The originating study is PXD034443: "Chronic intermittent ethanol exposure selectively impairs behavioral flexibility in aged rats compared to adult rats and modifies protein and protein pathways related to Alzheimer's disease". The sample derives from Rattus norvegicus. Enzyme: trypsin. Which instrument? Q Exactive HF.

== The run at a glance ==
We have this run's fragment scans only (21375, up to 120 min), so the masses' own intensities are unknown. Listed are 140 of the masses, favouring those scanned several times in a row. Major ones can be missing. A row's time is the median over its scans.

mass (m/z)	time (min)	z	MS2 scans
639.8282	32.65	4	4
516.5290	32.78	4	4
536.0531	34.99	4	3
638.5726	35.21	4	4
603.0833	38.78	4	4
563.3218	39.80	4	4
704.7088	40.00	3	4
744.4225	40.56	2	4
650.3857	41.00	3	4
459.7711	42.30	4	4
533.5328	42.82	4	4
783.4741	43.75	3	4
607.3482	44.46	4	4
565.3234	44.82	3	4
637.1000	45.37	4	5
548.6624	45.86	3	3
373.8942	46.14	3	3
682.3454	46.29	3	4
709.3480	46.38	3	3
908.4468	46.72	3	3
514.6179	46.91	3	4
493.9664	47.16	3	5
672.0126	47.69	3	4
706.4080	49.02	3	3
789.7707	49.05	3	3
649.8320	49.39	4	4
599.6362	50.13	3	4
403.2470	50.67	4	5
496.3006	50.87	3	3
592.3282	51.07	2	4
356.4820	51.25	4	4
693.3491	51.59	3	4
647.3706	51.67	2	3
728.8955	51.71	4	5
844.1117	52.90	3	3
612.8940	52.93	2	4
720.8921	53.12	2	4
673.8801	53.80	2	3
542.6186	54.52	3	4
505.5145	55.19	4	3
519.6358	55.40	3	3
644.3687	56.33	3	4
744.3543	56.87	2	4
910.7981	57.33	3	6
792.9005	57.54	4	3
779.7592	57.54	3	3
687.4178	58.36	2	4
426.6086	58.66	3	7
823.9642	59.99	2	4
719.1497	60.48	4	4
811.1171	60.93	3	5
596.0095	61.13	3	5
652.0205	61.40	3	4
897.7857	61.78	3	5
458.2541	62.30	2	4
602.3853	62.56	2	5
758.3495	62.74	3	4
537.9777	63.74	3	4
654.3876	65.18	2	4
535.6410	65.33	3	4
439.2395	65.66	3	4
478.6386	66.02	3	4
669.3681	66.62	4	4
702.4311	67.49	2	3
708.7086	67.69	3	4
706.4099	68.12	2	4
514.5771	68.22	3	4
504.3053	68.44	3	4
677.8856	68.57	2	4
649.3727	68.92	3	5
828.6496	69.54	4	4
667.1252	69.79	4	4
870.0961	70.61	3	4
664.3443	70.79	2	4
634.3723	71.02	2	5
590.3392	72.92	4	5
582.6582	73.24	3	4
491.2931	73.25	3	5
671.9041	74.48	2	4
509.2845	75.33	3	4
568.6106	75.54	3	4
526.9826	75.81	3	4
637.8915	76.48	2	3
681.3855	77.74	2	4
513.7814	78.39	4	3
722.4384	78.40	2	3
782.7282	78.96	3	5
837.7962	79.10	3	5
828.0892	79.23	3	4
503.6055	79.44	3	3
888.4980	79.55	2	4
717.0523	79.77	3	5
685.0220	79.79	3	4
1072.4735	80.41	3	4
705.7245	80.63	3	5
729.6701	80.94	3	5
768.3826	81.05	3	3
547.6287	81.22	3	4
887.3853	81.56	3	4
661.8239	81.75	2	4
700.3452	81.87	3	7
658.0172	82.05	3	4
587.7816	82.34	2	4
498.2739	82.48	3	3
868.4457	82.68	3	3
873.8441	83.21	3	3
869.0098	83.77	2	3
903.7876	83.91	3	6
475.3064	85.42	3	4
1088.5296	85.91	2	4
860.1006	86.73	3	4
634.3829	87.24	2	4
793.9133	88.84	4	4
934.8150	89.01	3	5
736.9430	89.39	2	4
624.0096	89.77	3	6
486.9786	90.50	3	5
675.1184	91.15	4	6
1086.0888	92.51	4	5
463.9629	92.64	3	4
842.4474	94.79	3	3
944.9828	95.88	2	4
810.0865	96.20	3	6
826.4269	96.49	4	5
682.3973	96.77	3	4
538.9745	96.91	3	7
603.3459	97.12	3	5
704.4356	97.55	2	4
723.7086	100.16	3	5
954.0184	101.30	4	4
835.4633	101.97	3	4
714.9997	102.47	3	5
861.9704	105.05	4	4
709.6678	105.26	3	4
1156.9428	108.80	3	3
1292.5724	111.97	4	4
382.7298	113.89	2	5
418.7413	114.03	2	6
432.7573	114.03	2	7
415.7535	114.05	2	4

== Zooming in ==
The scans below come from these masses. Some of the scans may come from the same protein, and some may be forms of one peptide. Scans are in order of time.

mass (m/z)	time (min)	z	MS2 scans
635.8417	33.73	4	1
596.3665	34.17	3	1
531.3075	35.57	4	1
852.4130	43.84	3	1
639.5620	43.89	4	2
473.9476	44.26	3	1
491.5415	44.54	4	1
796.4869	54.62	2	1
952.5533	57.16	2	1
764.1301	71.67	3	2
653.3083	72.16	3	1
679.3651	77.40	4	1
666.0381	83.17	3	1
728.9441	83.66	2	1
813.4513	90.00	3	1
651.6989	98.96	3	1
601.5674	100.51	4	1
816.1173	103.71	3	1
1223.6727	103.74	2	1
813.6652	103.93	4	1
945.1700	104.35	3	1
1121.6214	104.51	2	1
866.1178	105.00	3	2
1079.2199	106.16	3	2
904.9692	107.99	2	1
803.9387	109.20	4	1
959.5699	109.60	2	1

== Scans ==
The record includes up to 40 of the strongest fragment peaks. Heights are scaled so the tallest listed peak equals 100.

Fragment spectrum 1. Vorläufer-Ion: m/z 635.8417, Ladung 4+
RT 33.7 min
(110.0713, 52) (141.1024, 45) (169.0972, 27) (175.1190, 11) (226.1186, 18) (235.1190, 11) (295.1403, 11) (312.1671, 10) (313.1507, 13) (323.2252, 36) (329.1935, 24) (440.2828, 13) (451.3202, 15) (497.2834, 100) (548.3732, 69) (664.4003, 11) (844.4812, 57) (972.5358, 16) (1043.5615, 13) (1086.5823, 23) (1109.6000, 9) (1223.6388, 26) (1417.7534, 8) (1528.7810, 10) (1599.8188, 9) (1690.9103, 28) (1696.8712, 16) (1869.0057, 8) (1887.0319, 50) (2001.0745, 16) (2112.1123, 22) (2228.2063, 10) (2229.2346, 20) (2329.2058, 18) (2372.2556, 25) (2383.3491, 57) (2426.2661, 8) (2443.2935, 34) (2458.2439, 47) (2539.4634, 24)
Interpreted peaks: 497.2834 = y5, 844.4812 = b6, 110.0713 = imm(H), 1223.6388 = y11, 329.1935 = y3, 1086.5823 = y10, 226.1186 = internal-APG, 1696.8712 = b13, 972.5358 = y9, 175.1190 = y1, 312.1671 = y3-NH3
Suggested sequence: [TMTpro]-PAGSVQNPVYHNQPLHPAPGR, probable

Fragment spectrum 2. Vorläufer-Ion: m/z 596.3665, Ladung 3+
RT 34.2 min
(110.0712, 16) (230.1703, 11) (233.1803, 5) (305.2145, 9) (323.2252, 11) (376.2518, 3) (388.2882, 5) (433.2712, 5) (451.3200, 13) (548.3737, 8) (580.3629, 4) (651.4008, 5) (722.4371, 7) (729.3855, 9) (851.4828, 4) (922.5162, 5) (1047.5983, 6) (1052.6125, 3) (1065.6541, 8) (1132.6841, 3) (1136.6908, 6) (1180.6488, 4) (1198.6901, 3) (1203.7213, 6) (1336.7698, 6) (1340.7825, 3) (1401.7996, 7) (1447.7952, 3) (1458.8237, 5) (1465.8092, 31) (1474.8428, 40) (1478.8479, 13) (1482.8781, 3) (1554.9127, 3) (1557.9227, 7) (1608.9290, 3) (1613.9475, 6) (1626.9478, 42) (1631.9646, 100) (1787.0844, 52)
Interpreted peaks: 1787.0844 = precursor, 451.3200 = y1, 305.2145 = tag ion, 1065.6541 = b4, 722.4371 = y4, 1336.7698 = b7, 1136.6908 = b5, 651.4008 = y3, 922.5162 = y6, 433.2712 = b1, 580.3629 = y2, 851.4828 = y5
Suggested sequence: [TMTpro]-QK[TMTpro]AEAAEK[TMTpro], probable

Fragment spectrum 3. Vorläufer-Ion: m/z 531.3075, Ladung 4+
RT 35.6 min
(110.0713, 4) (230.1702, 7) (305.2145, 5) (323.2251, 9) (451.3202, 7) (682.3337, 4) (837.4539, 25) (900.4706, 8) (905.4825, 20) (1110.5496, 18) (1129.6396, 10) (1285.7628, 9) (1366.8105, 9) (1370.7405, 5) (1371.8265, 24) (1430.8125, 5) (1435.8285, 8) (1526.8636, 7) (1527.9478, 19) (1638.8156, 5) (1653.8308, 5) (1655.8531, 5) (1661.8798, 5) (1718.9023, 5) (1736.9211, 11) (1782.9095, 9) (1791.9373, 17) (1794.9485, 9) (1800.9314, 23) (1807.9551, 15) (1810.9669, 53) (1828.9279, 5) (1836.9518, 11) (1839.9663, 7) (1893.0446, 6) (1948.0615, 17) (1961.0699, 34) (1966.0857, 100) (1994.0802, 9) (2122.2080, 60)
Interpreted peaks: 2122.2080 = precursor, 837.4539 = b4, 1110.5496 = b7, 1285.7628 = y6, 451.3202 = y1, 305.2145 = tag ion
Suggested sequence: [TMTpro]-RFNDGTDEK[TMTpro]K[TMTpro], probable

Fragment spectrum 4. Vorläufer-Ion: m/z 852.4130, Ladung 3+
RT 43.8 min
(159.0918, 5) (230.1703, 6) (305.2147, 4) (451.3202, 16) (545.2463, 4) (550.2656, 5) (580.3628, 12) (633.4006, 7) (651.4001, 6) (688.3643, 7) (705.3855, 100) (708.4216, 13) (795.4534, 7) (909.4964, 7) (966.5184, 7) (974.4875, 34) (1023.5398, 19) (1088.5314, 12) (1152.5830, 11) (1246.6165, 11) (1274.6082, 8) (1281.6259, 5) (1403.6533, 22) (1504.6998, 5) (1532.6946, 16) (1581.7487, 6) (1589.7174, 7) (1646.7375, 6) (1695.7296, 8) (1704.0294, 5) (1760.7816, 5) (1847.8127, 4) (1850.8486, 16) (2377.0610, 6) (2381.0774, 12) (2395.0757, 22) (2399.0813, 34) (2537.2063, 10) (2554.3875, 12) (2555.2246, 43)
Interpreted peaks: 705.3855 = b3, 2555.2246 = precursor, 974.4875 = b6, 1403.6533 = b9, 1023.5398 = y9, 1850.8486 = y16, 1532.6946 = b10, 451.3202 = y1, 708.4216 = y4, 580.3628 = y2, 1088.5314 = b7, 1246.6165 = a8, 1152.5830 = y10, 1274.6082 = b8, 909.4964 = y7, 966.5184 = y8, 795.4534 = y5, 688.3643 = b3-NH3, 1589.7174 = b11, 651.4001 = y3, 1646.7375 = b12, 1581.7487 = y13, 159.0918 = imm(W), 1281.6259 = y11, 1760.7816 = b14, 1504.6998 = a10, 305.2147 = tag ion, 1847.8127 = b15
Suggested sequence: [TMTpro]-REDPGDNWEEGGGGSGAEK[TMTpro], secure

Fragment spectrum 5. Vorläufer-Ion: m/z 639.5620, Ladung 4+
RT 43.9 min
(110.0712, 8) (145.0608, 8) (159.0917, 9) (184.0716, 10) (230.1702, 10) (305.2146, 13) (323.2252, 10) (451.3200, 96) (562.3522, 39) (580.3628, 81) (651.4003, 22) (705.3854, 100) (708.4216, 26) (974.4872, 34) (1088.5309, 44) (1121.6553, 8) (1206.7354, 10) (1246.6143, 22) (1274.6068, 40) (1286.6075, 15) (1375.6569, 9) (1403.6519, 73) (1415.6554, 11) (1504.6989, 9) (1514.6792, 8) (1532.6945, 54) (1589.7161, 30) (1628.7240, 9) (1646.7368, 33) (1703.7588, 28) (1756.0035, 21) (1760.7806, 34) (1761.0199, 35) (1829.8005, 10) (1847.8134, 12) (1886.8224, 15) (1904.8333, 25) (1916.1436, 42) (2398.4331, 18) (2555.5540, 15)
The same neutral mass as scan 4, at another charge and at about the same time. The peaks in common include that scan's b11, b12, b14, b15, y1, y2, y3 and y4.
Interpreted peaks: 705.3854 = b3, 451.3200 = y1, 580.3628 = y2, 1403.6519 = b9, 1532.6945 = b10, 1088.5309 = b7, 1274.6068 = b8, 562.3522 = y2-H2O, 974.4872 = b6, 1760.7806 = b14, 1646.7368 = b12, 1589.7161 = b11, 1703.7588 = b13, 708.4216 = y4, 1904.8333 = b16, 651.4003 = y3, 1246.6143 = a8, 1886.8224 = b16-H2O, 305.2146 = tag ion, 1847.8134 = b15, 1829.8005 = b15-H2O, 1628.7240 = b12-H2O, 159.0917 = imm(W), 1375.6569 = a9, 1504.6989 = a10, 1514.6792 = b10-H2O, 145.0608 = internal-GS
Suggested sequence: [TMTpro]-REDPGDNWEEGGGGSGAEK[TMTpro], secure

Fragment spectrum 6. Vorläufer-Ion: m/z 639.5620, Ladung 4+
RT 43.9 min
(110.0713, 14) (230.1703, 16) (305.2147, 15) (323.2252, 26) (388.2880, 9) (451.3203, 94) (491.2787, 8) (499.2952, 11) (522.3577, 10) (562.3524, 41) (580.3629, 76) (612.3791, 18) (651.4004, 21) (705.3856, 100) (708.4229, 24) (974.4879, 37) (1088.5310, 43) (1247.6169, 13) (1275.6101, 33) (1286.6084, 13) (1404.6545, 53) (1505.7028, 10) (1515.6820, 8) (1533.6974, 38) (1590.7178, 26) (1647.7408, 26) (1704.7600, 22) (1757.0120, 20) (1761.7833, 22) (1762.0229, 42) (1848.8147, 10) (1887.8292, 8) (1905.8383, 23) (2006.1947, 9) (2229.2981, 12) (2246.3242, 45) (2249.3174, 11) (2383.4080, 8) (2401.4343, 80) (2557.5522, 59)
The same precursor as scan 5 and at about the same time. The peaks in common include that scan's b3, b6, b7, y1, y2, y3 and y4.
Interpreted peaks: 705.3856 = b3, 451.3203 = y1, 580.3629 = y2, 1088.5310 = b7, 562.3524 = y2-H2O, 974.4879 = b6, 708.4229 = y4, 651.4004 = y3, 305.2147 = tag ion, 1515.6820 = b10-NH3
Suggested sequence: [TMTpro]-REDPGDNWEEGGGGSGAEK[TMTpro], probable

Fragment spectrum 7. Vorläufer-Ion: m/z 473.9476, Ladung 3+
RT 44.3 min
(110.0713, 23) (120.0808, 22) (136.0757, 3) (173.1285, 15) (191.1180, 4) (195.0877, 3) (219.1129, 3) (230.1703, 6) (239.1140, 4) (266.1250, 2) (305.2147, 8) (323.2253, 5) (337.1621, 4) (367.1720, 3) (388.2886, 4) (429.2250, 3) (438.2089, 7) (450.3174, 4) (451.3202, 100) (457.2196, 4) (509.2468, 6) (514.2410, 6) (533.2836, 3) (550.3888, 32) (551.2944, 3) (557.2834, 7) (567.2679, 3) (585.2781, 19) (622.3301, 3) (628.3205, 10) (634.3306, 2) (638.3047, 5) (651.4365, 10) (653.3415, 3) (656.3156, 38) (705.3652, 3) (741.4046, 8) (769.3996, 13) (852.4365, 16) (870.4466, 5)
Interpreted peaks: 451.3202 = y1, 656.3156 = b7, 550.3888 = y2, 110.0713 = imm(H), 120.0808 = imm(F), 585.2781 = b6, 852.4365 = b9-H2O, 769.3996 = b8, 651.4365 = y3, 628.3205 = a7, 305.2147 = tag ion, 741.4046 = a8, 557.2834 = a6, 514.2410 = b5, 638.3047 = b7-H2O, 870.4466 = b9, 457.2196 = b4, 337.1621 = internal-HGAA, 191.1180 = a2, 239.1140 = internal-TH, 367.1720 = internal-ATHG, 195.0877 = internal-HG, 429.2250 = a4, 219.1129 = b2, 567.2679 = b6-H2O, 266.1250 = internal-HGA
Suggested sequence: FATHGAALTVK[TMTpro], secure

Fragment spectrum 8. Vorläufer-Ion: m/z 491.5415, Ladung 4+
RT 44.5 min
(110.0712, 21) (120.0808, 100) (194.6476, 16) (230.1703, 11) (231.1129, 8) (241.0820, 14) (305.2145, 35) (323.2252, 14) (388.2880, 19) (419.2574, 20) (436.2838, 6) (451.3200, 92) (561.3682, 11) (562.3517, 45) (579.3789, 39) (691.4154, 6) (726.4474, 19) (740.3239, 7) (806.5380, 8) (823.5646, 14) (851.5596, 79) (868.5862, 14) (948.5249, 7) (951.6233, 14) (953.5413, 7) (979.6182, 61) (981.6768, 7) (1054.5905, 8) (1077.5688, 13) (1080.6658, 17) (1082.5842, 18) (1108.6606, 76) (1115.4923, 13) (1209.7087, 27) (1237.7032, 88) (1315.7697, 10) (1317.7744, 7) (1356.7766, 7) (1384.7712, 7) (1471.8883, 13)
Interpreted peaks: 120.0808 = imm(F), 451.3200 = y1, 1237.7032 = b5, 851.5596 = b2, 1108.6606 = b4, 979.6182 = b3, 562.3517 = y2-NH3, 579.3789 = y2, 305.2145 = tag ion, 1209.7087 = a5, 419.2574 = b1, 726.4474 = y3, 1080.6658 = a4, 823.5646 = a2, 951.6233 = a3, 561.3682 = y2-H2O, 1356.7766 = a6, 1384.7712 = b6
Suggested sequence: [TMTpro]-NK[TMTpro]QEEFQK[TMTpro], secure

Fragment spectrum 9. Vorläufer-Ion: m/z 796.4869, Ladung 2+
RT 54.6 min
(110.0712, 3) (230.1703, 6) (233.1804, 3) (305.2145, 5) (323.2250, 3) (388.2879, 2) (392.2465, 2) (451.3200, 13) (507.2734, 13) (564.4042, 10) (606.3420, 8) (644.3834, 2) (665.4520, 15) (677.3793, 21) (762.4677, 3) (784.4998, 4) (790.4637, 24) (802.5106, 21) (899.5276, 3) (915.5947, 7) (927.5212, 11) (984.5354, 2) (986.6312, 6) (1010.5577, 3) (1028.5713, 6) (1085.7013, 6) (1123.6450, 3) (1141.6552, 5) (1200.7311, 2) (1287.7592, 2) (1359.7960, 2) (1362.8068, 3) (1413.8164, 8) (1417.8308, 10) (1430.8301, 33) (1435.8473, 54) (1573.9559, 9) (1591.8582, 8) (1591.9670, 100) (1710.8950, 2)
Interpreted peaks: 1591.9670 = precursor, 790.4637 = b5, 802.5106 = y4, 677.3793 = b4, 665.4520 = y3, 451.3200 = y1, 507.2734 = b2, 927.5212 = b6, 564.4042 = y2, 606.3420 = b3, 915.5947 = y5, 1028.5713 = b7, 1085.7013 = y7, 986.6312 = y6, 1141.6552 = b8, 305.2145 = tag ion, 784.4998 = y4-H2O, 762.4677 = a5, 110.0712 = imm(H), 899.5276 = a6, 1123.6450 = b8-H2O, 1010.5577 = b7-H2O, 392.2465 = b1, 1200.7311 = y8
Suggested sequence: [TMTpro]-SDVAIHTLK[TMTpro], secure

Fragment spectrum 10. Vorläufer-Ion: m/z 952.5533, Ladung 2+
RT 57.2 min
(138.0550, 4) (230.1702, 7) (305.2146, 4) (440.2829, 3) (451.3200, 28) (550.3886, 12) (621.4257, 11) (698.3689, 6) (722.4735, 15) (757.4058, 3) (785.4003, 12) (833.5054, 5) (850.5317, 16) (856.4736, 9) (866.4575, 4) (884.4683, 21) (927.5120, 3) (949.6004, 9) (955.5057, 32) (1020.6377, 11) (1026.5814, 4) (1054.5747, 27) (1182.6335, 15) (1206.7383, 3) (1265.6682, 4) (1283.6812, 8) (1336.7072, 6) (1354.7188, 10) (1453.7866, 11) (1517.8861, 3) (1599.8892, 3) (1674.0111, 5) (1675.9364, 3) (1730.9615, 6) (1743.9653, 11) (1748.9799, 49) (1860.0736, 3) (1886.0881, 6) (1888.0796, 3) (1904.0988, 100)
Interpreted peaks: 1904.0988 = precursor, 955.5057 = b6, 451.3200 = y1, 1054.5747 = b7, 884.4683 = b5, 850.5317 = y5, 722.4735 = y4, 1182.6335 = b8, 550.3886 = y2, 785.4003 = b4, 1020.6377 = y7, 621.4257 = y3, 1453.7866 = b11, 1354.7188 = b10, 949.6004 = y6, 856.4736 = a5, 1283.6812 = b9, 1336.7072 = b10-H2O, 698.3689 = b3, 833.5054 = y5-NH3, 305.2146 = tag ion, 1265.6682 = b9-H2O, 866.4575 = b5-H2O, 1026.5814 = a7, 757.4058 = a4, 927.5120 = a6, 1206.7383 = y9
Suggested sequence: [TMTpro]-TEYSVAVQTAVK[TMTpro], secure

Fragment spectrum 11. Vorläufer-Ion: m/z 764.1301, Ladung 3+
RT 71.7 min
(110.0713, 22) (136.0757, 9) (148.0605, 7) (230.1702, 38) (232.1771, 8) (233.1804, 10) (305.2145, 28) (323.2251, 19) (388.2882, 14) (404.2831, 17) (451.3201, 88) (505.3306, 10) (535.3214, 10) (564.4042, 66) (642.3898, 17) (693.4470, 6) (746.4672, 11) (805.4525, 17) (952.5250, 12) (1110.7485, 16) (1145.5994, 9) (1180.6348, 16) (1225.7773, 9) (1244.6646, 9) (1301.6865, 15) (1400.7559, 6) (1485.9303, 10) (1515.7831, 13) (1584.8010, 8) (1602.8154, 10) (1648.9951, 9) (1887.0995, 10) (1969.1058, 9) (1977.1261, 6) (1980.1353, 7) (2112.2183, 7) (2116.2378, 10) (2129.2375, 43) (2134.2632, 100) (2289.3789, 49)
Interpreted peaks: 451.3201 = y1, 305.2145 = tag ion, 110.0713 = imm(H), 404.2831 = b1, 642.3898 = b3, 805.4525 = b4, 1180.6348 = b7, 1110.7485 = y4, 952.5250 = b5, 1485.9303 = y7, 505.3306 = b2, 1887.0995 = y10, 1225.7773 = y5, 1648.9951 = y8, 136.0757 = imm(Y)
Suggested sequence: [TMTpro]-VTHYFIDLNK[TMTpro]K[TMTpro], secure

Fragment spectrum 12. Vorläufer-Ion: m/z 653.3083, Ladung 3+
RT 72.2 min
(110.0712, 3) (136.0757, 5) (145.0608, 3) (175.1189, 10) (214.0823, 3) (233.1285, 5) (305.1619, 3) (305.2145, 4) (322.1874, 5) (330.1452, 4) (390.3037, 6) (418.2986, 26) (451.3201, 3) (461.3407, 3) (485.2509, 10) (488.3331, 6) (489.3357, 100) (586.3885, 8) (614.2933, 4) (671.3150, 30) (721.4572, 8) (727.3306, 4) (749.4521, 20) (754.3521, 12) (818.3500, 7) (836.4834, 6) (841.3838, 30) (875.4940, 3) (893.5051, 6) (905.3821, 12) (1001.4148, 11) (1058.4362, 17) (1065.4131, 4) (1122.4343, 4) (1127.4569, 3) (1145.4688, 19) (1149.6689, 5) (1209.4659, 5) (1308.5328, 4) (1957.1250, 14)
Interpreted peaks: 489.3357 = b2, 841.3838 = y7-CH4SO, 671.3150 = y5, 418.2986 = b1, 749.4521 = b4, 1145.4688 = y10-CH4SO, 1058.4362 = y9-CH4SO, 905.3821 = y7, 754.3521 = y6-CH4SO, 1001.4148 = y8-CH4SO, 175.1189 = y1, 485.2509 = y3, 586.3885 = b3, 721.4572 = a4, 818.3500 = y6, 893.5051 = b6, 836.4834 = b5, 390.3037 = a1, 322.1874 = y2, 1209.4659 = y10, 136.0757 = imm(Y), 1308.5328 = y11-CH4SO, 1122.4343 = y9, 614.2933 = y4, 305.2145 = tag ion, 1065.4131 = y8, 875.4940 = b6-H2O, 461.3407 = a2, 305.1619 = y2-NH3, 145.0608 = internal-SG
Suggested sequence: [TMTpro]-LAPYSGC[Carbamidomethyl]SM[Oxidation]GEYFR, secure

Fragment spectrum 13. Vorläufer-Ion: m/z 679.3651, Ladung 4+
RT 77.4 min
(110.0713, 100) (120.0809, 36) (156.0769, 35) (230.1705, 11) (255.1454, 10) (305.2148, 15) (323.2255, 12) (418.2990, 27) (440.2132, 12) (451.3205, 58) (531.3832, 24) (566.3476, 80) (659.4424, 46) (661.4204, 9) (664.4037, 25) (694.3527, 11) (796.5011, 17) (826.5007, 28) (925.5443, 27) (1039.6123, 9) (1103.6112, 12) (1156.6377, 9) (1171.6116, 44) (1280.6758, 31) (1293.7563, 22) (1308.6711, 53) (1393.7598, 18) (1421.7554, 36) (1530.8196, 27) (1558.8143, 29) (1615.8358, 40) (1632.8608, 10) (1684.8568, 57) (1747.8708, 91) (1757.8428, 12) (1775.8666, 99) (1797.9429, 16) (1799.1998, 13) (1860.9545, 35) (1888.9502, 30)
Interpreted peaks: 110.0713 = imm(H), 1775.8666 = b12, 1747.8708 = a12, 566.3476 = y2, 451.3205 = y1, 1308.6711 = b8, 659.4424 = b3, 1171.6116 = b7, 1615.8358 = b11, 1421.7554 = b9, 120.0809 = imm(F), 1860.9545 = a13, 1280.6758 = a8, 1888.9502 = b13, 1558.8143 = b10, 826.5007 = y4, 925.5443 = b5, 418.2990 = b1, 1530.8196 = a10, 531.3832 = b2, 1393.7598 = a9, 796.5011 = b4, 305.2148 = tag ion, 1757.8428 = b12-H2O, 1156.6377 = y7, 661.4204 = y3-H2O
Suggested sequence: [TMTpro]-IIQHEMDHLHGC[Carbamidomethyl]LFIDK[TMTpro], secure

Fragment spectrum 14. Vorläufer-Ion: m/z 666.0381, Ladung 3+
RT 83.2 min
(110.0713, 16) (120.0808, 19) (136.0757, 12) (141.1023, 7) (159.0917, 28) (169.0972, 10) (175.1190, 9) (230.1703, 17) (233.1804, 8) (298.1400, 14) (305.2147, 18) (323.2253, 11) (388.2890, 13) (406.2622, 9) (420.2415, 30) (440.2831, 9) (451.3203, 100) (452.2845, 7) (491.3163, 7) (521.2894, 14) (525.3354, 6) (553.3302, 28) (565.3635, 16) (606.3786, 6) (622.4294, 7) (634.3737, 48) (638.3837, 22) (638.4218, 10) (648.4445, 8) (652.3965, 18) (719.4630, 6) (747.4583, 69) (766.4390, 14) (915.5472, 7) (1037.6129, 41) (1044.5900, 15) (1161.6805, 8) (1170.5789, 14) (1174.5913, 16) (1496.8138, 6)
Interpreted peaks: 451.3203 = y1, 747.4583 = b4, 634.3737 = b3, 159.0917 = imm(W), 652.3965 = y3, 305.2147 = tag ion, 565.3635 = y2, 1044.5900 = b7, 298.1400 = internal-PAE, 766.4390 = y4, 521.2894 = b2, 169.0972 = internal-PA, 915.5472 = b6, 141.1023 = internal-PA-CO, 719.4630 = a4, 606.3786 = a3
Suggested sequence: [TMTpro]-SELLPAEWNSNK[TMTpro], secure

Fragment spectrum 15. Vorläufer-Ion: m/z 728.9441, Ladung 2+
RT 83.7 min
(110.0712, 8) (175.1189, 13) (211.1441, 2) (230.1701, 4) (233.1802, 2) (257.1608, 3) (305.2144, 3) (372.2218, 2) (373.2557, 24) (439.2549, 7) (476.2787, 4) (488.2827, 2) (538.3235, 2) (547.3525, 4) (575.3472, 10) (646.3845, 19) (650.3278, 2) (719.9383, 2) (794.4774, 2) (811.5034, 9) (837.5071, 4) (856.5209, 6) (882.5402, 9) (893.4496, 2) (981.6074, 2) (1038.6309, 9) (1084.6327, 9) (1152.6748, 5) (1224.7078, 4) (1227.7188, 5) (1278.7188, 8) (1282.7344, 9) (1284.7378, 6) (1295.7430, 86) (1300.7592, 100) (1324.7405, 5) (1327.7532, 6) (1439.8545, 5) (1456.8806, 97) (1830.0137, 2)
Interpreted peaks: 1456.8806 = precursor, 373.2557 = y3, 646.3845 = b4, 175.1189 = y1, 575.3472 = b3, 811.5034 = y7, 1084.6327 = b8, 1038.6309 = y10, 882.5402 = y8, 439.2549 = internal-PIID, 856.5209 = b6, 476.2787 = b2, 547.3525 = a3, 305.2144 = tag ion, 257.1608 = y2-NH3, 981.6074 = y9, 488.2827 = y4, 719.9383 = precursor-H2O^2, 538.3235 = internal-PIIDV, 794.4774 = y7-NH3
Suggested sequence: [TMTpro]-NGVAPIIDVVR, secure

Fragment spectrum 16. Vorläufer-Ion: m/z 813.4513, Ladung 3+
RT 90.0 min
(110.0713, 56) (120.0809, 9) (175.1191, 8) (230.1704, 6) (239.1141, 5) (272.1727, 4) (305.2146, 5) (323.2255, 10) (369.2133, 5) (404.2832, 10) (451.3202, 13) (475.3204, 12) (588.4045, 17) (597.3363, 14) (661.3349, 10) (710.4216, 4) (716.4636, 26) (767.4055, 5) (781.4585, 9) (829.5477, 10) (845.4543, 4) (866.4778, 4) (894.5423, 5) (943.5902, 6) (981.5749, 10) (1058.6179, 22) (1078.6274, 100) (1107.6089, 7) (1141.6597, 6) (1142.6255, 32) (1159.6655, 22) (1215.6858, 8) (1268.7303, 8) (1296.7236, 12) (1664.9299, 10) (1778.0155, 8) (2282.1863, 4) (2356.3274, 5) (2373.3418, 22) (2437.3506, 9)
Interpreted peaks: 1078.6274 = y10-CH4SO, 110.0713 = imm(H), 1142.6255 = y10, 716.4636 = b4, 1159.6655 = b8, 1058.6179 = b7, 588.4045 = b3, 597.3363 = y5-CH4SO, 1296.7236 = b9, 475.3204 = b2, 404.2832 = b1, 829.5477 = b5, 661.3349 = y5, 981.5749 = y9-CH4SO, 1664.9299 = b13, 781.4585 = y7-CH4SO, 1215.6858 = y11-CH4SO, 1268.7303 = a9, 175.1191 = y1, 1778.0155 = b14, 1141.6597 = b8-H2O, 943.5902 = b6, 305.2146 = tag ion, 239.1141 = internal-TH, 369.2133 = internal-PSLA, 894.5423 = y8-CH4SO, 710.4216 = y6-CH4SO, 845.4543 = y7
Suggested sequence: [TMTpro]-VAIQLNDTHPSLAIPELM[Oxidation]R, secure

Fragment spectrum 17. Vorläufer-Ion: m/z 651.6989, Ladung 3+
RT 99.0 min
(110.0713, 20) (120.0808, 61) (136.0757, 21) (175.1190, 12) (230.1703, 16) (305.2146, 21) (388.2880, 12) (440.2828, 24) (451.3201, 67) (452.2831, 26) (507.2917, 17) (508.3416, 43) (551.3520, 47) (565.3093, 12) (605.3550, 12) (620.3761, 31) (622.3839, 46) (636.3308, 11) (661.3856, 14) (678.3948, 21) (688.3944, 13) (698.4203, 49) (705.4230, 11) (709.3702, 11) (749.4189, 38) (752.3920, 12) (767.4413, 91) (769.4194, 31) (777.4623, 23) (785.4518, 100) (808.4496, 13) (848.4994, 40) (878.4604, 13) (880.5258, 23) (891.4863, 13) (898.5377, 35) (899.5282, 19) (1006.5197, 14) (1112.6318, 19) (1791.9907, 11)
Interpreted peaks: 848.4994 = y8, 749.4189 = b4, 620.3761 = b3, 777.4623 = y7, 136.0757 = imm(Y), 678.3948 = y6, 305.2146 = tag ion, 507.2917 = b2, 1006.5197 = b6, 878.4604 = b5, 565.3093 = y5, 175.1190 = y1
Suggested sequence: [TMTpro]-MAIEEQVAVIYAGVR, secure

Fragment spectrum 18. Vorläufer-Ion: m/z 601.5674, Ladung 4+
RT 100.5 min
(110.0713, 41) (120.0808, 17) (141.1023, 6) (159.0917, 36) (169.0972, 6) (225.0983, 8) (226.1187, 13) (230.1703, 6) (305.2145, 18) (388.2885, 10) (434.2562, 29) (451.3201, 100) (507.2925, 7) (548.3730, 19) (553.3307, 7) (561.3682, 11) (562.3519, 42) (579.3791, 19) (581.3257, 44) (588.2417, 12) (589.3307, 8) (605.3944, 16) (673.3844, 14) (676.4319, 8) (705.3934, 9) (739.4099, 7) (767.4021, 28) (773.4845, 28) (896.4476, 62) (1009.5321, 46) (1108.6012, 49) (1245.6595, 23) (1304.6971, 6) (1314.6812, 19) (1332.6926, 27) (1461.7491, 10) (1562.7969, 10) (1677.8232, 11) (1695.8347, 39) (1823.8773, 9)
Interpreted peaks: 451.3201 = y1, 896.4476 = b4, 1108.6012 = b6, 1009.5321 = b5, 581.3257 = b2, 562.3519 = y2-NH3, 110.0713 = imm(H), 1695.8347 = b11, 159.0917 = imm(W), 434.2562 = b1, 767.4021 = b3, 1332.6926 = b8, 1245.6595 = b7, 1314.6812 = b8-H2O, 579.3791 = y2, 305.2145 = tag ion, 120.0808 = imm(F), 1677.8232 = b11-H2O, 561.3682 = y2-H2O, 1562.7969 = b10-H2O, 1461.7491 = b9-H2O, 225.0983 = internal-HS, 553.3307 = a2, 739.4099 = a3, 1304.6971 = a8
Suggested sequence: [TMTpro]-EFWEIVHSFTDEQK[TMTpro], secure

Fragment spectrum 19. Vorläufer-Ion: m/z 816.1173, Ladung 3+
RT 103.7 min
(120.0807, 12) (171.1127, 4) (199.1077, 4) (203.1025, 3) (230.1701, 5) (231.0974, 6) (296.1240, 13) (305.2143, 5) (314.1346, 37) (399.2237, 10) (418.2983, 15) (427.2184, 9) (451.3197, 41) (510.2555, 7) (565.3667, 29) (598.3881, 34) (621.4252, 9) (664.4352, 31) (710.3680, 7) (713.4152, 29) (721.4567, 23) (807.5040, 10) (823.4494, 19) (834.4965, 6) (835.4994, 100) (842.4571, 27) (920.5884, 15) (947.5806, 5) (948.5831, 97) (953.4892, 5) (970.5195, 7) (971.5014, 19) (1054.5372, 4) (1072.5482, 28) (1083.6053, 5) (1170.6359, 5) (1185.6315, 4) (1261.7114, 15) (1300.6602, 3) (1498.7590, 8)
Interpreted peaks: 835.4994 = b5, 948.5831 = b6, 451.3197 = y1, 314.1346 = internal-PTD, 598.3881 = y2, 664.4352 = b3, 713.4152 = y3, 565.3667 = b2, 1072.5482 = y6, 842.4571 = y4, 721.4567 = b4, 971.5014 = y5, 418.2983 = b1, 920.5884 = a6, 1261.7114 = b9, 296.1240 = internal-PTD-H2O, 120.0807 = imm(F), 807.5040 = a5, 427.2184 = internal-LPTD, 1498.7590 = y10, 231.0974 = internal-TE, 305.2143 = tag ion, 953.4892 = y5-H2O, 199.1077 = internal-PT, 1185.6315 = y7, 1054.5372 = y6-H2O, 171.1127 = internal-PT-CO, 203.1025 = internal-TE-CO, 1300.6602 = y8
Suggested sequence: [TMTpro]-LFVGNLPTDITEEDFK[TMTpro], secure

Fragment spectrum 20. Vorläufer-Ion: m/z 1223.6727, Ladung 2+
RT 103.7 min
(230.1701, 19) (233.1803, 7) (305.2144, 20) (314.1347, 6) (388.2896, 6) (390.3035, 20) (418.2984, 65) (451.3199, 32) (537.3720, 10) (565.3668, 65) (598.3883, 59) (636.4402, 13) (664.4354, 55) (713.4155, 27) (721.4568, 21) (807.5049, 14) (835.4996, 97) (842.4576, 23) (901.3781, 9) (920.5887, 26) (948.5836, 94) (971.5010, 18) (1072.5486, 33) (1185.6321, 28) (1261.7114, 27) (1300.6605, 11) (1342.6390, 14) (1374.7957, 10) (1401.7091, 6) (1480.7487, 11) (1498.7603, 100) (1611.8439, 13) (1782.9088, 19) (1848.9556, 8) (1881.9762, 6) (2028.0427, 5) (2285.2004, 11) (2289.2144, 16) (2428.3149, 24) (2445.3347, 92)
Same neutral mass as scan 19, in a different charge state and at about the same time. Recurring here: that scan's y2, y3, y4, y5, y6, y7, y8 and y10.
Interpreted peaks: 1498.7603 = y10, 835.4996 = b5, 948.5836 = b6, 418.2984 = b1, 565.3668 = b2, 598.3883 = y2, 664.4354 = b3, 1072.5486 = y6, 451.3199 = y1, 1185.6321 = y7, 1261.7114 = b9, 713.4155 = y3, 920.5887 = a6, 842.4576 = y4, 721.4568 = b4, 305.2144 = tag ion, 390.3035 = a1, 1782.9088 = y13, 971.5010 = y5, 807.5049 = a5, 1611.8439 = y11, 636.4402 = a3, 1480.7487 = y10-H2O, 1300.6605 = y8, 537.3720 = a2, 1374.7957 = b10, 1848.9556 = b14, 1881.9762 = y14, 1401.7091 = y9, 314.1347 = internal-PTD
Suggested sequence: [TMTpro]-LFVGNLPTDITEEDFK[TMTpro], secure

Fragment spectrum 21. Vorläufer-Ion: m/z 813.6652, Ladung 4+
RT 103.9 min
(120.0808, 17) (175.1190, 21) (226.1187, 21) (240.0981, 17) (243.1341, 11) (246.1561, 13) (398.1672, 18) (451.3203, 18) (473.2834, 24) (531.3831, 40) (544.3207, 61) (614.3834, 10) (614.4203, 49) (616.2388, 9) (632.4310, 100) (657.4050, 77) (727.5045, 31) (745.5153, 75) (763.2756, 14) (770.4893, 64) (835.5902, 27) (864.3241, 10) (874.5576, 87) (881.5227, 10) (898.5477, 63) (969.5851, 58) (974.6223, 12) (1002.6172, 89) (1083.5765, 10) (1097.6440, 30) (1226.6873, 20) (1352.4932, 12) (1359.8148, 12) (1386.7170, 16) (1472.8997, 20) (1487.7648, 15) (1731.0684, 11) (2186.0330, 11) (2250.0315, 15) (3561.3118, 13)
Interpreted peaks: 632.4310 = b3, 1002.6172 = b6, 874.5576 = b5, 657.4050 = y6, 745.5153 = b4, 770.4893 = y7, 898.5477 = y8, 544.3207 = y5, 969.5851 = y9, 614.4203 = b3-H2O, 531.3831 = b2, 727.5045 = b4-H2O, 1097.6440 = y10, 473.2834 = y4, 226.1187 = internal-QP, 175.1190 = y1, 1226.6873 = y11, 398.1672 = internal-PQGD, 1386.7170 = y12, 1487.7648 = y13, 2250.0315 = y20, 246.1561 = y2, 974.6223 = a6, 243.1341 = internal-LE, 2186.0330 = y20-CH4SO, 881.5227 = y8-NH3
Suggested sequence: [TMTpro]-LLTLEQPQGDSM[Oxidation]MTC[Carbamidomethyl]EQAQLLANLAR, uncertain; else [TMTpro]-LLTLEQPQGDSMM[Oxidation]TC[Carbamidomethyl]EQAQLLANLAR, uncertain

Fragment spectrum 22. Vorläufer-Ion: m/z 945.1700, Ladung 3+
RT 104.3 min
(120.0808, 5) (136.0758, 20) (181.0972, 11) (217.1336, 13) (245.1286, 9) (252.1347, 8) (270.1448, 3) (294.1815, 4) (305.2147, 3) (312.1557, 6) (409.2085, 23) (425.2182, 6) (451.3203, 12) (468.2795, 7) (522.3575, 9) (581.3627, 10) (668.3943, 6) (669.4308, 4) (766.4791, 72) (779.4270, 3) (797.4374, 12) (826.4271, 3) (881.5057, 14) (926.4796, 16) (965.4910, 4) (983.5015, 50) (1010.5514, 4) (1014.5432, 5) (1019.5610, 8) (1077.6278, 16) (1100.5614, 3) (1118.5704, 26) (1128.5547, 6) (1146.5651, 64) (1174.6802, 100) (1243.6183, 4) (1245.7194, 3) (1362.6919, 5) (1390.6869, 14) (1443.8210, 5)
Interpreted peaks: 1174.6802 = y8, 766.4791 = y4, 1146.5651 = b7, 983.5015 = b6, 1118.5704 = y18-NH3^2, 409.2085 = internal-PPVD, 136.0758 = imm(Y), 1077.6278 = y7, 926.4796 = b5, 1390.6869 = b9, 881.5057 = y5, 217.1336 = internal-PF-CO, 797.4374 = b4, 451.3203 = y1, 581.3627 = b2, 522.3575 = y2, 245.1286 = internal-PF, 252.1347 = internal-PTA-H2O, 468.2795 = b1, 1128.5547 = b7-H2O, 312.1557 = internal-PVD, 668.3943 = b3, 1443.8210 = y11, 120.0808 = imm(F), 1362.6919 = a9, 1243.6183 = b8, 669.4308 = y3, 965.4910 = b6-H2O, 294.1815 = internal-PPV, 1245.7194 = y9, 305.2147 = tag ion, 270.1448 = internal-PTA, 779.4270 = b4-H2O
Suggested sequence: [TMTpro]-YLSEEGYPFPTAPPVDPFAK[TMTpro], secure

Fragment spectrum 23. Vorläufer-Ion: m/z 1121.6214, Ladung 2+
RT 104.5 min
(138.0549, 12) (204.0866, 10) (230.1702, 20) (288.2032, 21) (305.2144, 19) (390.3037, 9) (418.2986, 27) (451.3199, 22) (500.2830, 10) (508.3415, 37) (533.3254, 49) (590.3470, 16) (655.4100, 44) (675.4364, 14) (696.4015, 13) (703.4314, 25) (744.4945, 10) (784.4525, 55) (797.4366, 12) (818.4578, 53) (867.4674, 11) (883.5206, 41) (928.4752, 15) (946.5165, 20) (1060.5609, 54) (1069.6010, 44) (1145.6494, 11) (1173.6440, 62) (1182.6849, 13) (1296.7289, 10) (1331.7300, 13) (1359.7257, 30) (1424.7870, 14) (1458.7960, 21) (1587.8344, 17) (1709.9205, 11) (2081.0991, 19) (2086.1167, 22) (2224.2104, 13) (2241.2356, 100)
Interpreted peaks: 1173.6440 = b8, 784.4525 = y4, 1060.5609 = b7, 818.4578 = b5, 533.3254 = b2, 1069.6010 = y6, 655.4100 = y3, 883.5206 = y5, 508.3415 = y2, 1359.7257 = b9, 418.2986 = b1, 703.4314 = b4, 451.3199 = y1, 1458.7960 = b10, 946.5165 = b6, 305.2144 = tag ion, 1587.8344 = b11, 590.3470 = b3, 1424.7870 = y9, 675.4364 = a4, 1331.7300 = a9, 1182.6849 = y7, 1145.6494 = a8, 1709.9205 = y12, 1296.7289 = y8, 390.3037 = a1
Suggested sequence: [TMTpro]-LDGIDQNLWVEFGK[TMTpro], secure

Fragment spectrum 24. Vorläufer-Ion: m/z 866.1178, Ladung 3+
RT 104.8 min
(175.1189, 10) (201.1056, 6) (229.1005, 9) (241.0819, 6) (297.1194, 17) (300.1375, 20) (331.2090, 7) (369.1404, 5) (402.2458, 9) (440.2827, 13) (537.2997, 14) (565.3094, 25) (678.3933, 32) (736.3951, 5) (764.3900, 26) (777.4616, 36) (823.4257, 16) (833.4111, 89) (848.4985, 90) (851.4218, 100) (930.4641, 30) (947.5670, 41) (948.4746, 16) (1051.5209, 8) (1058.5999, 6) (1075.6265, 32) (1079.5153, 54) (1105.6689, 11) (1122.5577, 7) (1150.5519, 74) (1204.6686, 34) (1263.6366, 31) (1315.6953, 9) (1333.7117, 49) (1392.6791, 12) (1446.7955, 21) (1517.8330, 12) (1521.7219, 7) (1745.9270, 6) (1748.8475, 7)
Interpreted peaks: 851.4218 = b5, 848.4985 = y8, 833.4111 = b5-H2O, 1150.5519 = b8, 1079.5153 = b7, 1333.7117 = y12, 947.5670 = y9, 777.4616 = y7, 1204.6686 = y11, 678.3933 = y6, 1075.6265 = y10, 1263.6366 = b9, 930.4641 = b6-H2O, 764.3900 = b4, 565.3094 = y5, 1446.7955 = y13, 300.1375 = internal-PMA, 823.4257 = a5, 948.4746 = b6, 1517.8330 = y14, 1392.6791 = b10, 175.1189 = y1, 229.1005 = internal-PM, 402.2458 = y4, 1315.6953 = y12-H2O, 1051.5209 = a7, 331.2090 = y3, 1122.5577 = a8, 1521.7219 = b11, 1748.8475 = b13, 201.1056 = internal-PM-CO, 1745.9270 = y16, 1058.5999 = y10-NH3, 736.3951 = a4
Suggested sequence: [TMTpro]-Q[Ammonia-loss]GQYSPMAIEEQVAVIYAGVR, outside chance; else [TMTpro]-QGQ[Ammonia-loss]YSPMAIEEQVAVIYAGVR, outside chance

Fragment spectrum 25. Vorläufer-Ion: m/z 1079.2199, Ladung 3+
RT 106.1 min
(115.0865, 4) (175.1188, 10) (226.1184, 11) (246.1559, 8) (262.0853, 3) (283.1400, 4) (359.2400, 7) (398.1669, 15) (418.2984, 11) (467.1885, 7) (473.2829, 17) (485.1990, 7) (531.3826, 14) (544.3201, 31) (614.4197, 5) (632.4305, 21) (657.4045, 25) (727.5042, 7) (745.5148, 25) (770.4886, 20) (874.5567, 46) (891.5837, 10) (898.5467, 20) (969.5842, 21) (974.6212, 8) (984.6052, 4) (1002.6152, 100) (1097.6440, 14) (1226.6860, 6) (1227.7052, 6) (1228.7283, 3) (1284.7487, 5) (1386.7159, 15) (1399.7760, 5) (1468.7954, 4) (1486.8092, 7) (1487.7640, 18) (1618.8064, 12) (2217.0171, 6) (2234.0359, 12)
Interpreted peaks: 1002.6152 = b6, 874.5567 = b5, 544.3201 = y5, 745.5148 = b4, 657.4045 = y6, 632.4305 = b3, 969.5842 = y9, 770.4886 = y7, 898.5467 = y8, 1487.7640 = y13, 473.2829 = y4, 1386.7159 = y12, 398.1669 = internal-PQGD, 1097.6440 = y10, 531.3826 = b2, 2234.0359 = y20, 1618.8064 = y14, 418.2984 = b1, 226.1184 = internal-QP, 175.1188 = y1, 974.6212 = a6, 246.1559 = y2, 727.5042 = b4-H2O, 485.1990 = internal-PQGDS, 1486.8092 = b11, 359.2400 = y3, 2217.0171 = y20-NH3, 1226.6860 = y11, 614.4197 = b3-H2O, 1399.7760 = b10, 1284.7487 = b9, 1468.7954 = b11-H2O, 984.6052 = b6-H2O, 283.1400 = internal-PQG, 262.0853 = internal-TC[Carbamidomethyl]
Suggested sequence: [TMTpro]-LLTLEQPQGDSMMTC[Carbamidomethyl]EQAQLLANLAR, secure

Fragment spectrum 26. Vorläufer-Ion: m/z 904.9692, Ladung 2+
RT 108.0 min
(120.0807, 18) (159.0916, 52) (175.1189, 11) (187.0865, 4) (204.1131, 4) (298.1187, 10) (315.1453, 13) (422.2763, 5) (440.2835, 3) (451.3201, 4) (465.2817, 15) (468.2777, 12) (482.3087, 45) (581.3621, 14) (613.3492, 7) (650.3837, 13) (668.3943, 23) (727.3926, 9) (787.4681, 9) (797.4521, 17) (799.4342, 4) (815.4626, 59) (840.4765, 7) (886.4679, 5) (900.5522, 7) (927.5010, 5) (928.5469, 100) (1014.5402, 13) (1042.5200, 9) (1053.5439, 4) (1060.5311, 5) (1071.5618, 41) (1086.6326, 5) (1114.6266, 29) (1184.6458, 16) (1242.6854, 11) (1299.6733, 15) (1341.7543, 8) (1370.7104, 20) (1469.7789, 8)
Interpreted peaks: 668.3943 = b3, 120.0807 = imm(F), 581.3621 = b2, 650.3837 = b3-H2O, 468.2777 = b1, 1042.5200 = b7-H2O, 1060.5311 = b7, 886.4679 = b5, 799.4342 = b4, 440.2835 = a1
Suggested sequence: [TMTpro]-YLSMSSSIIFEDI, secure
Apparently also in the isolation window: [TMTpro]-YISFLWQVADLGSSLNMPPLR, 3+, precursor 904.49. Ions: 175.1189 = y1, 482.3087 = y4, 613.3492 = y5, 727.3926 = y6, 815.4626 = b4, 840.4765 = y7, 928.5469 = b5, 1014.5402 = y9, 1071.5618 = y10, 1114.6266 = b6, 1184.6458 = y11, 1242.6854 = b7, 1299.6733 = y12, 1341.7543 = b8, 1370.7104 = y13, 1469.7789 = y14

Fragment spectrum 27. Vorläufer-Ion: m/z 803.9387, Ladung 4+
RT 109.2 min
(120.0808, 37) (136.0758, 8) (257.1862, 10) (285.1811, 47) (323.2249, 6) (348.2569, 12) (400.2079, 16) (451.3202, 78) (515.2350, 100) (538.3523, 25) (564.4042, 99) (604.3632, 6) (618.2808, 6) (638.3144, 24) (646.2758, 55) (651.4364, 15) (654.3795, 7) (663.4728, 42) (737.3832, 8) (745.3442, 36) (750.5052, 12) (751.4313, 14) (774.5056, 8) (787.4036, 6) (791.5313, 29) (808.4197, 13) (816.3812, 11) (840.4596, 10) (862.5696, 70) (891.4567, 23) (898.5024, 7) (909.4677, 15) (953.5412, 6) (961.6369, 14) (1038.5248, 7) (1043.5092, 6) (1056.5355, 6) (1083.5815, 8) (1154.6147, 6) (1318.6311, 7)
Interpreted peaks: 451.3202 = y1, 120.0808 = imm(F), 538.3523 = y2, 638.3144 = b3, 891.4567 = b6-H2O, 909.4677 = b6, 651.4364 = y3, 808.4197 = b5, 750.5052 = y4, 737.3832 = b4, 136.0758 = imm(Y), 1038.5248 = b7-H2O, 1318.6311 = b9, 1056.5355 = b7
Suggested sequence: [TMTpro]-DAM[Oxidation]VATFFDIYEDGILDIIVLSK[TMTpro], probable

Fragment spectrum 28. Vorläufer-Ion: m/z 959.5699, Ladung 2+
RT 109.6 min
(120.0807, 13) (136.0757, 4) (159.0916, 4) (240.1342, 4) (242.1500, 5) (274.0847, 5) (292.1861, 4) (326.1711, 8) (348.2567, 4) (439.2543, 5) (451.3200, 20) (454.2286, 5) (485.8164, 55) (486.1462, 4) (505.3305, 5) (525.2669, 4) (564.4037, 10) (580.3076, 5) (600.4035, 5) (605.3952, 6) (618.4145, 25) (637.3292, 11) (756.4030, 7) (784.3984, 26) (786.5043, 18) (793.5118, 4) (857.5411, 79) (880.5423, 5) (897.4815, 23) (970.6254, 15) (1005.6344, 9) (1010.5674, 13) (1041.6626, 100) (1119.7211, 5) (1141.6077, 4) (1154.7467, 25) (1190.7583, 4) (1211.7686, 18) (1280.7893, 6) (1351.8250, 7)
Interpreted peaks: 1041.6626 = b8, 857.5411 = b6, 1154.7467 = b9, 618.4145 = b3, 1211.7686 = b10, 786.5043 = b5, 970.6254 = b7, 120.0807 = imm(F), 1351.8250 = b12-H2O, 1280.7893 = b11-H2O, 505.3305 = b2, 600.4035 = b3-H2O, 242.1500 = internal-ALG, 240.1342 = internal-PAA
Suggested sequence: [TMTpro]-LSIPAALALGSAALGAAF, probable

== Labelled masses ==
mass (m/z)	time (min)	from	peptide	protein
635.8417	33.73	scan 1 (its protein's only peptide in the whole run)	[TMTpro]-PAGSVQNPVYHNQPLHPAPGR	Egfr (rests on one peptide)
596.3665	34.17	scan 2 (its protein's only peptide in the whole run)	[TMTpro]-QK[TMTpro]AEAAEK[TMTpro]	Cracd (rests on one peptide)
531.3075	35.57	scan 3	[TMTpro]-RFNDGTDEK[TMTpro]K[TMTpro]	Atp5f1a
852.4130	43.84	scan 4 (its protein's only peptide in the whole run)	[TMTpro]-REDPGDNWEEGGGGSGAEK[TMTpro]	Cdv3 (rests on one peptide)
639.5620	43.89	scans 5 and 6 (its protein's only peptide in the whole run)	[TMTpro]-REDPGDNWEEGGGGSGAEK[TMTpro]	Cdv3 (rests on one peptide)
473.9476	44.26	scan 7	FATHGAALTVK[TMTpro]	Pspc1
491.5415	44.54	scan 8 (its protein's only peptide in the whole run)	[TMTpro]-NK[TMTpro]QEEFQK[TMTpro]	Atg14 (rests on one peptide)
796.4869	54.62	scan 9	[TMTpro]-SDVAIHTLK[TMTpro]	Itfg1
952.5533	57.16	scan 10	[TMTpro]-TEYSVAVQTAVK[TMTpro]	Phyhip
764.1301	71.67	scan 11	[TMTpro]-VTHYFIDLNK[TMTpro]K[TMTpro]	Phyhip
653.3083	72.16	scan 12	[TMTpro]-LAPYSGC[Carbamidomethyl]SM[Oxidation]GEYFR	Atp5f1a
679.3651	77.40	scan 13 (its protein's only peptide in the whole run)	[TMTpro]-IIQHEMDHLHGC[Carbamidomethyl]LFIDK[TMTpro]	Pdf (rests on one peptide)
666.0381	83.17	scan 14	[TMTpro]-SELLPAEWNSNK[TMTpro]	Psmf1
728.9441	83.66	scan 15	[TMTpro]-NGVAPIIDVVR	Rpl27a
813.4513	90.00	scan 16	[TMTpro]-VAIQLNDTHPSLAIPELM[Oxidation]R	Pygm
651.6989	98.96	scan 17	[TMTpro]-MAIEEQVAVIYAGVR	Atp5f1a
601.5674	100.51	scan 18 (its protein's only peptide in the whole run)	[TMTpro]-EFWEIVHSFTDEQK[TMTpro]	Ube3a (rests on one peptide)
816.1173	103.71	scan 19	[TMTpro]-LFVGNLPTDITEEDFK[TMTpro]	Pspc1
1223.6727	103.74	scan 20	[TMTpro]-LFVGNLPTDITEEDFK[TMTpro]	Pspc1
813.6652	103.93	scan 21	[TMTpro]-LLTLEQPQGDSM[Oxidation]MTC[Carbamidomethyl]EQAQLLANLAR (site uncertain)	Catechol-O-methyltransferase domain containing 1 (Predicted), isoform CRA_b (A6KKT6)
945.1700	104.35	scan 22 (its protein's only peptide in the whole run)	[TMTpro]-YLSEEGYPFPTAPPVDPFAK[TMTpro]	Frrs1l (rests on one peptide)
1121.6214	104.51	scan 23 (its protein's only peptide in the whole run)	[TMTpro]-LDGIDQNLWVEFGK[TMTpro]	Kyat1 (rests on one peptide)
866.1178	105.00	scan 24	[TMTpro]-Q[Ammonia-loss]GQYSPMAIEEQVAVIYAGVR (only a guess)	Atp5f1a, if the peptide is right
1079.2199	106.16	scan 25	[TMTpro]-LLTLEQPQGDSMMTC[Carbamidomethyl]EQAQLLANLAR	Catechol-O-methyltransferase domain containing 1 (Predicted), isoform CRA_b (A6KKT6)
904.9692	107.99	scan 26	[TMTpro]-YLSMSSSIIFEDI	Lmbrd2
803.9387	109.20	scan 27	[TMTpro]-DAM[Oxidation]VATFFDIYEDGILDIIVLSK[TMTpro]	Itfg1
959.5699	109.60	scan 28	[TMTpro]-LSIPAALALGSAALGAAF	Catechol-O-methyltransferase domain containing 1 (Predicted), isoform CRA_b (A6KKT6)

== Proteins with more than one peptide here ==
- Scans 3, 12 and 17: 3 peptides of ATP synthase F(1) complex subunit alpha, mitochondrial (Atp5f1a, P15999). These scans cover residues 231-240, 288-301 and 479-493 of its 553 residues. Scan 24 may belong here too.
- Scans 7, 19 and 20: 2 peptides of Paraspeckle component 1 (Pspc1, Q4KLH4). These scans cover residues 83-98 and 150-160 of its 522 residues.
- Scans 9 and 27: 2 peptides of Integrin alpha FG-GAP repeat containing 1 (Itfg1, A6KDC8). These scans cover residues 393-415 and 420-428 of its 610 residues.
- Scans 10 and 11: 2 peptides of Phytanoyl-CoA hydroxylase-interacting protein (Phyhip, Q568Z9). These scans cover residues 34-44 and 82-93 of its 330 residues.
- Scans 21, 25 and 28: 2 peptides of Catechol-O-methyltransferase domain containing 1 (Predicted), isoform CRA_b (Comtd1_predicted, A6KKT6). These scans cover residues 8-25 and 74-99 of its 167 residues.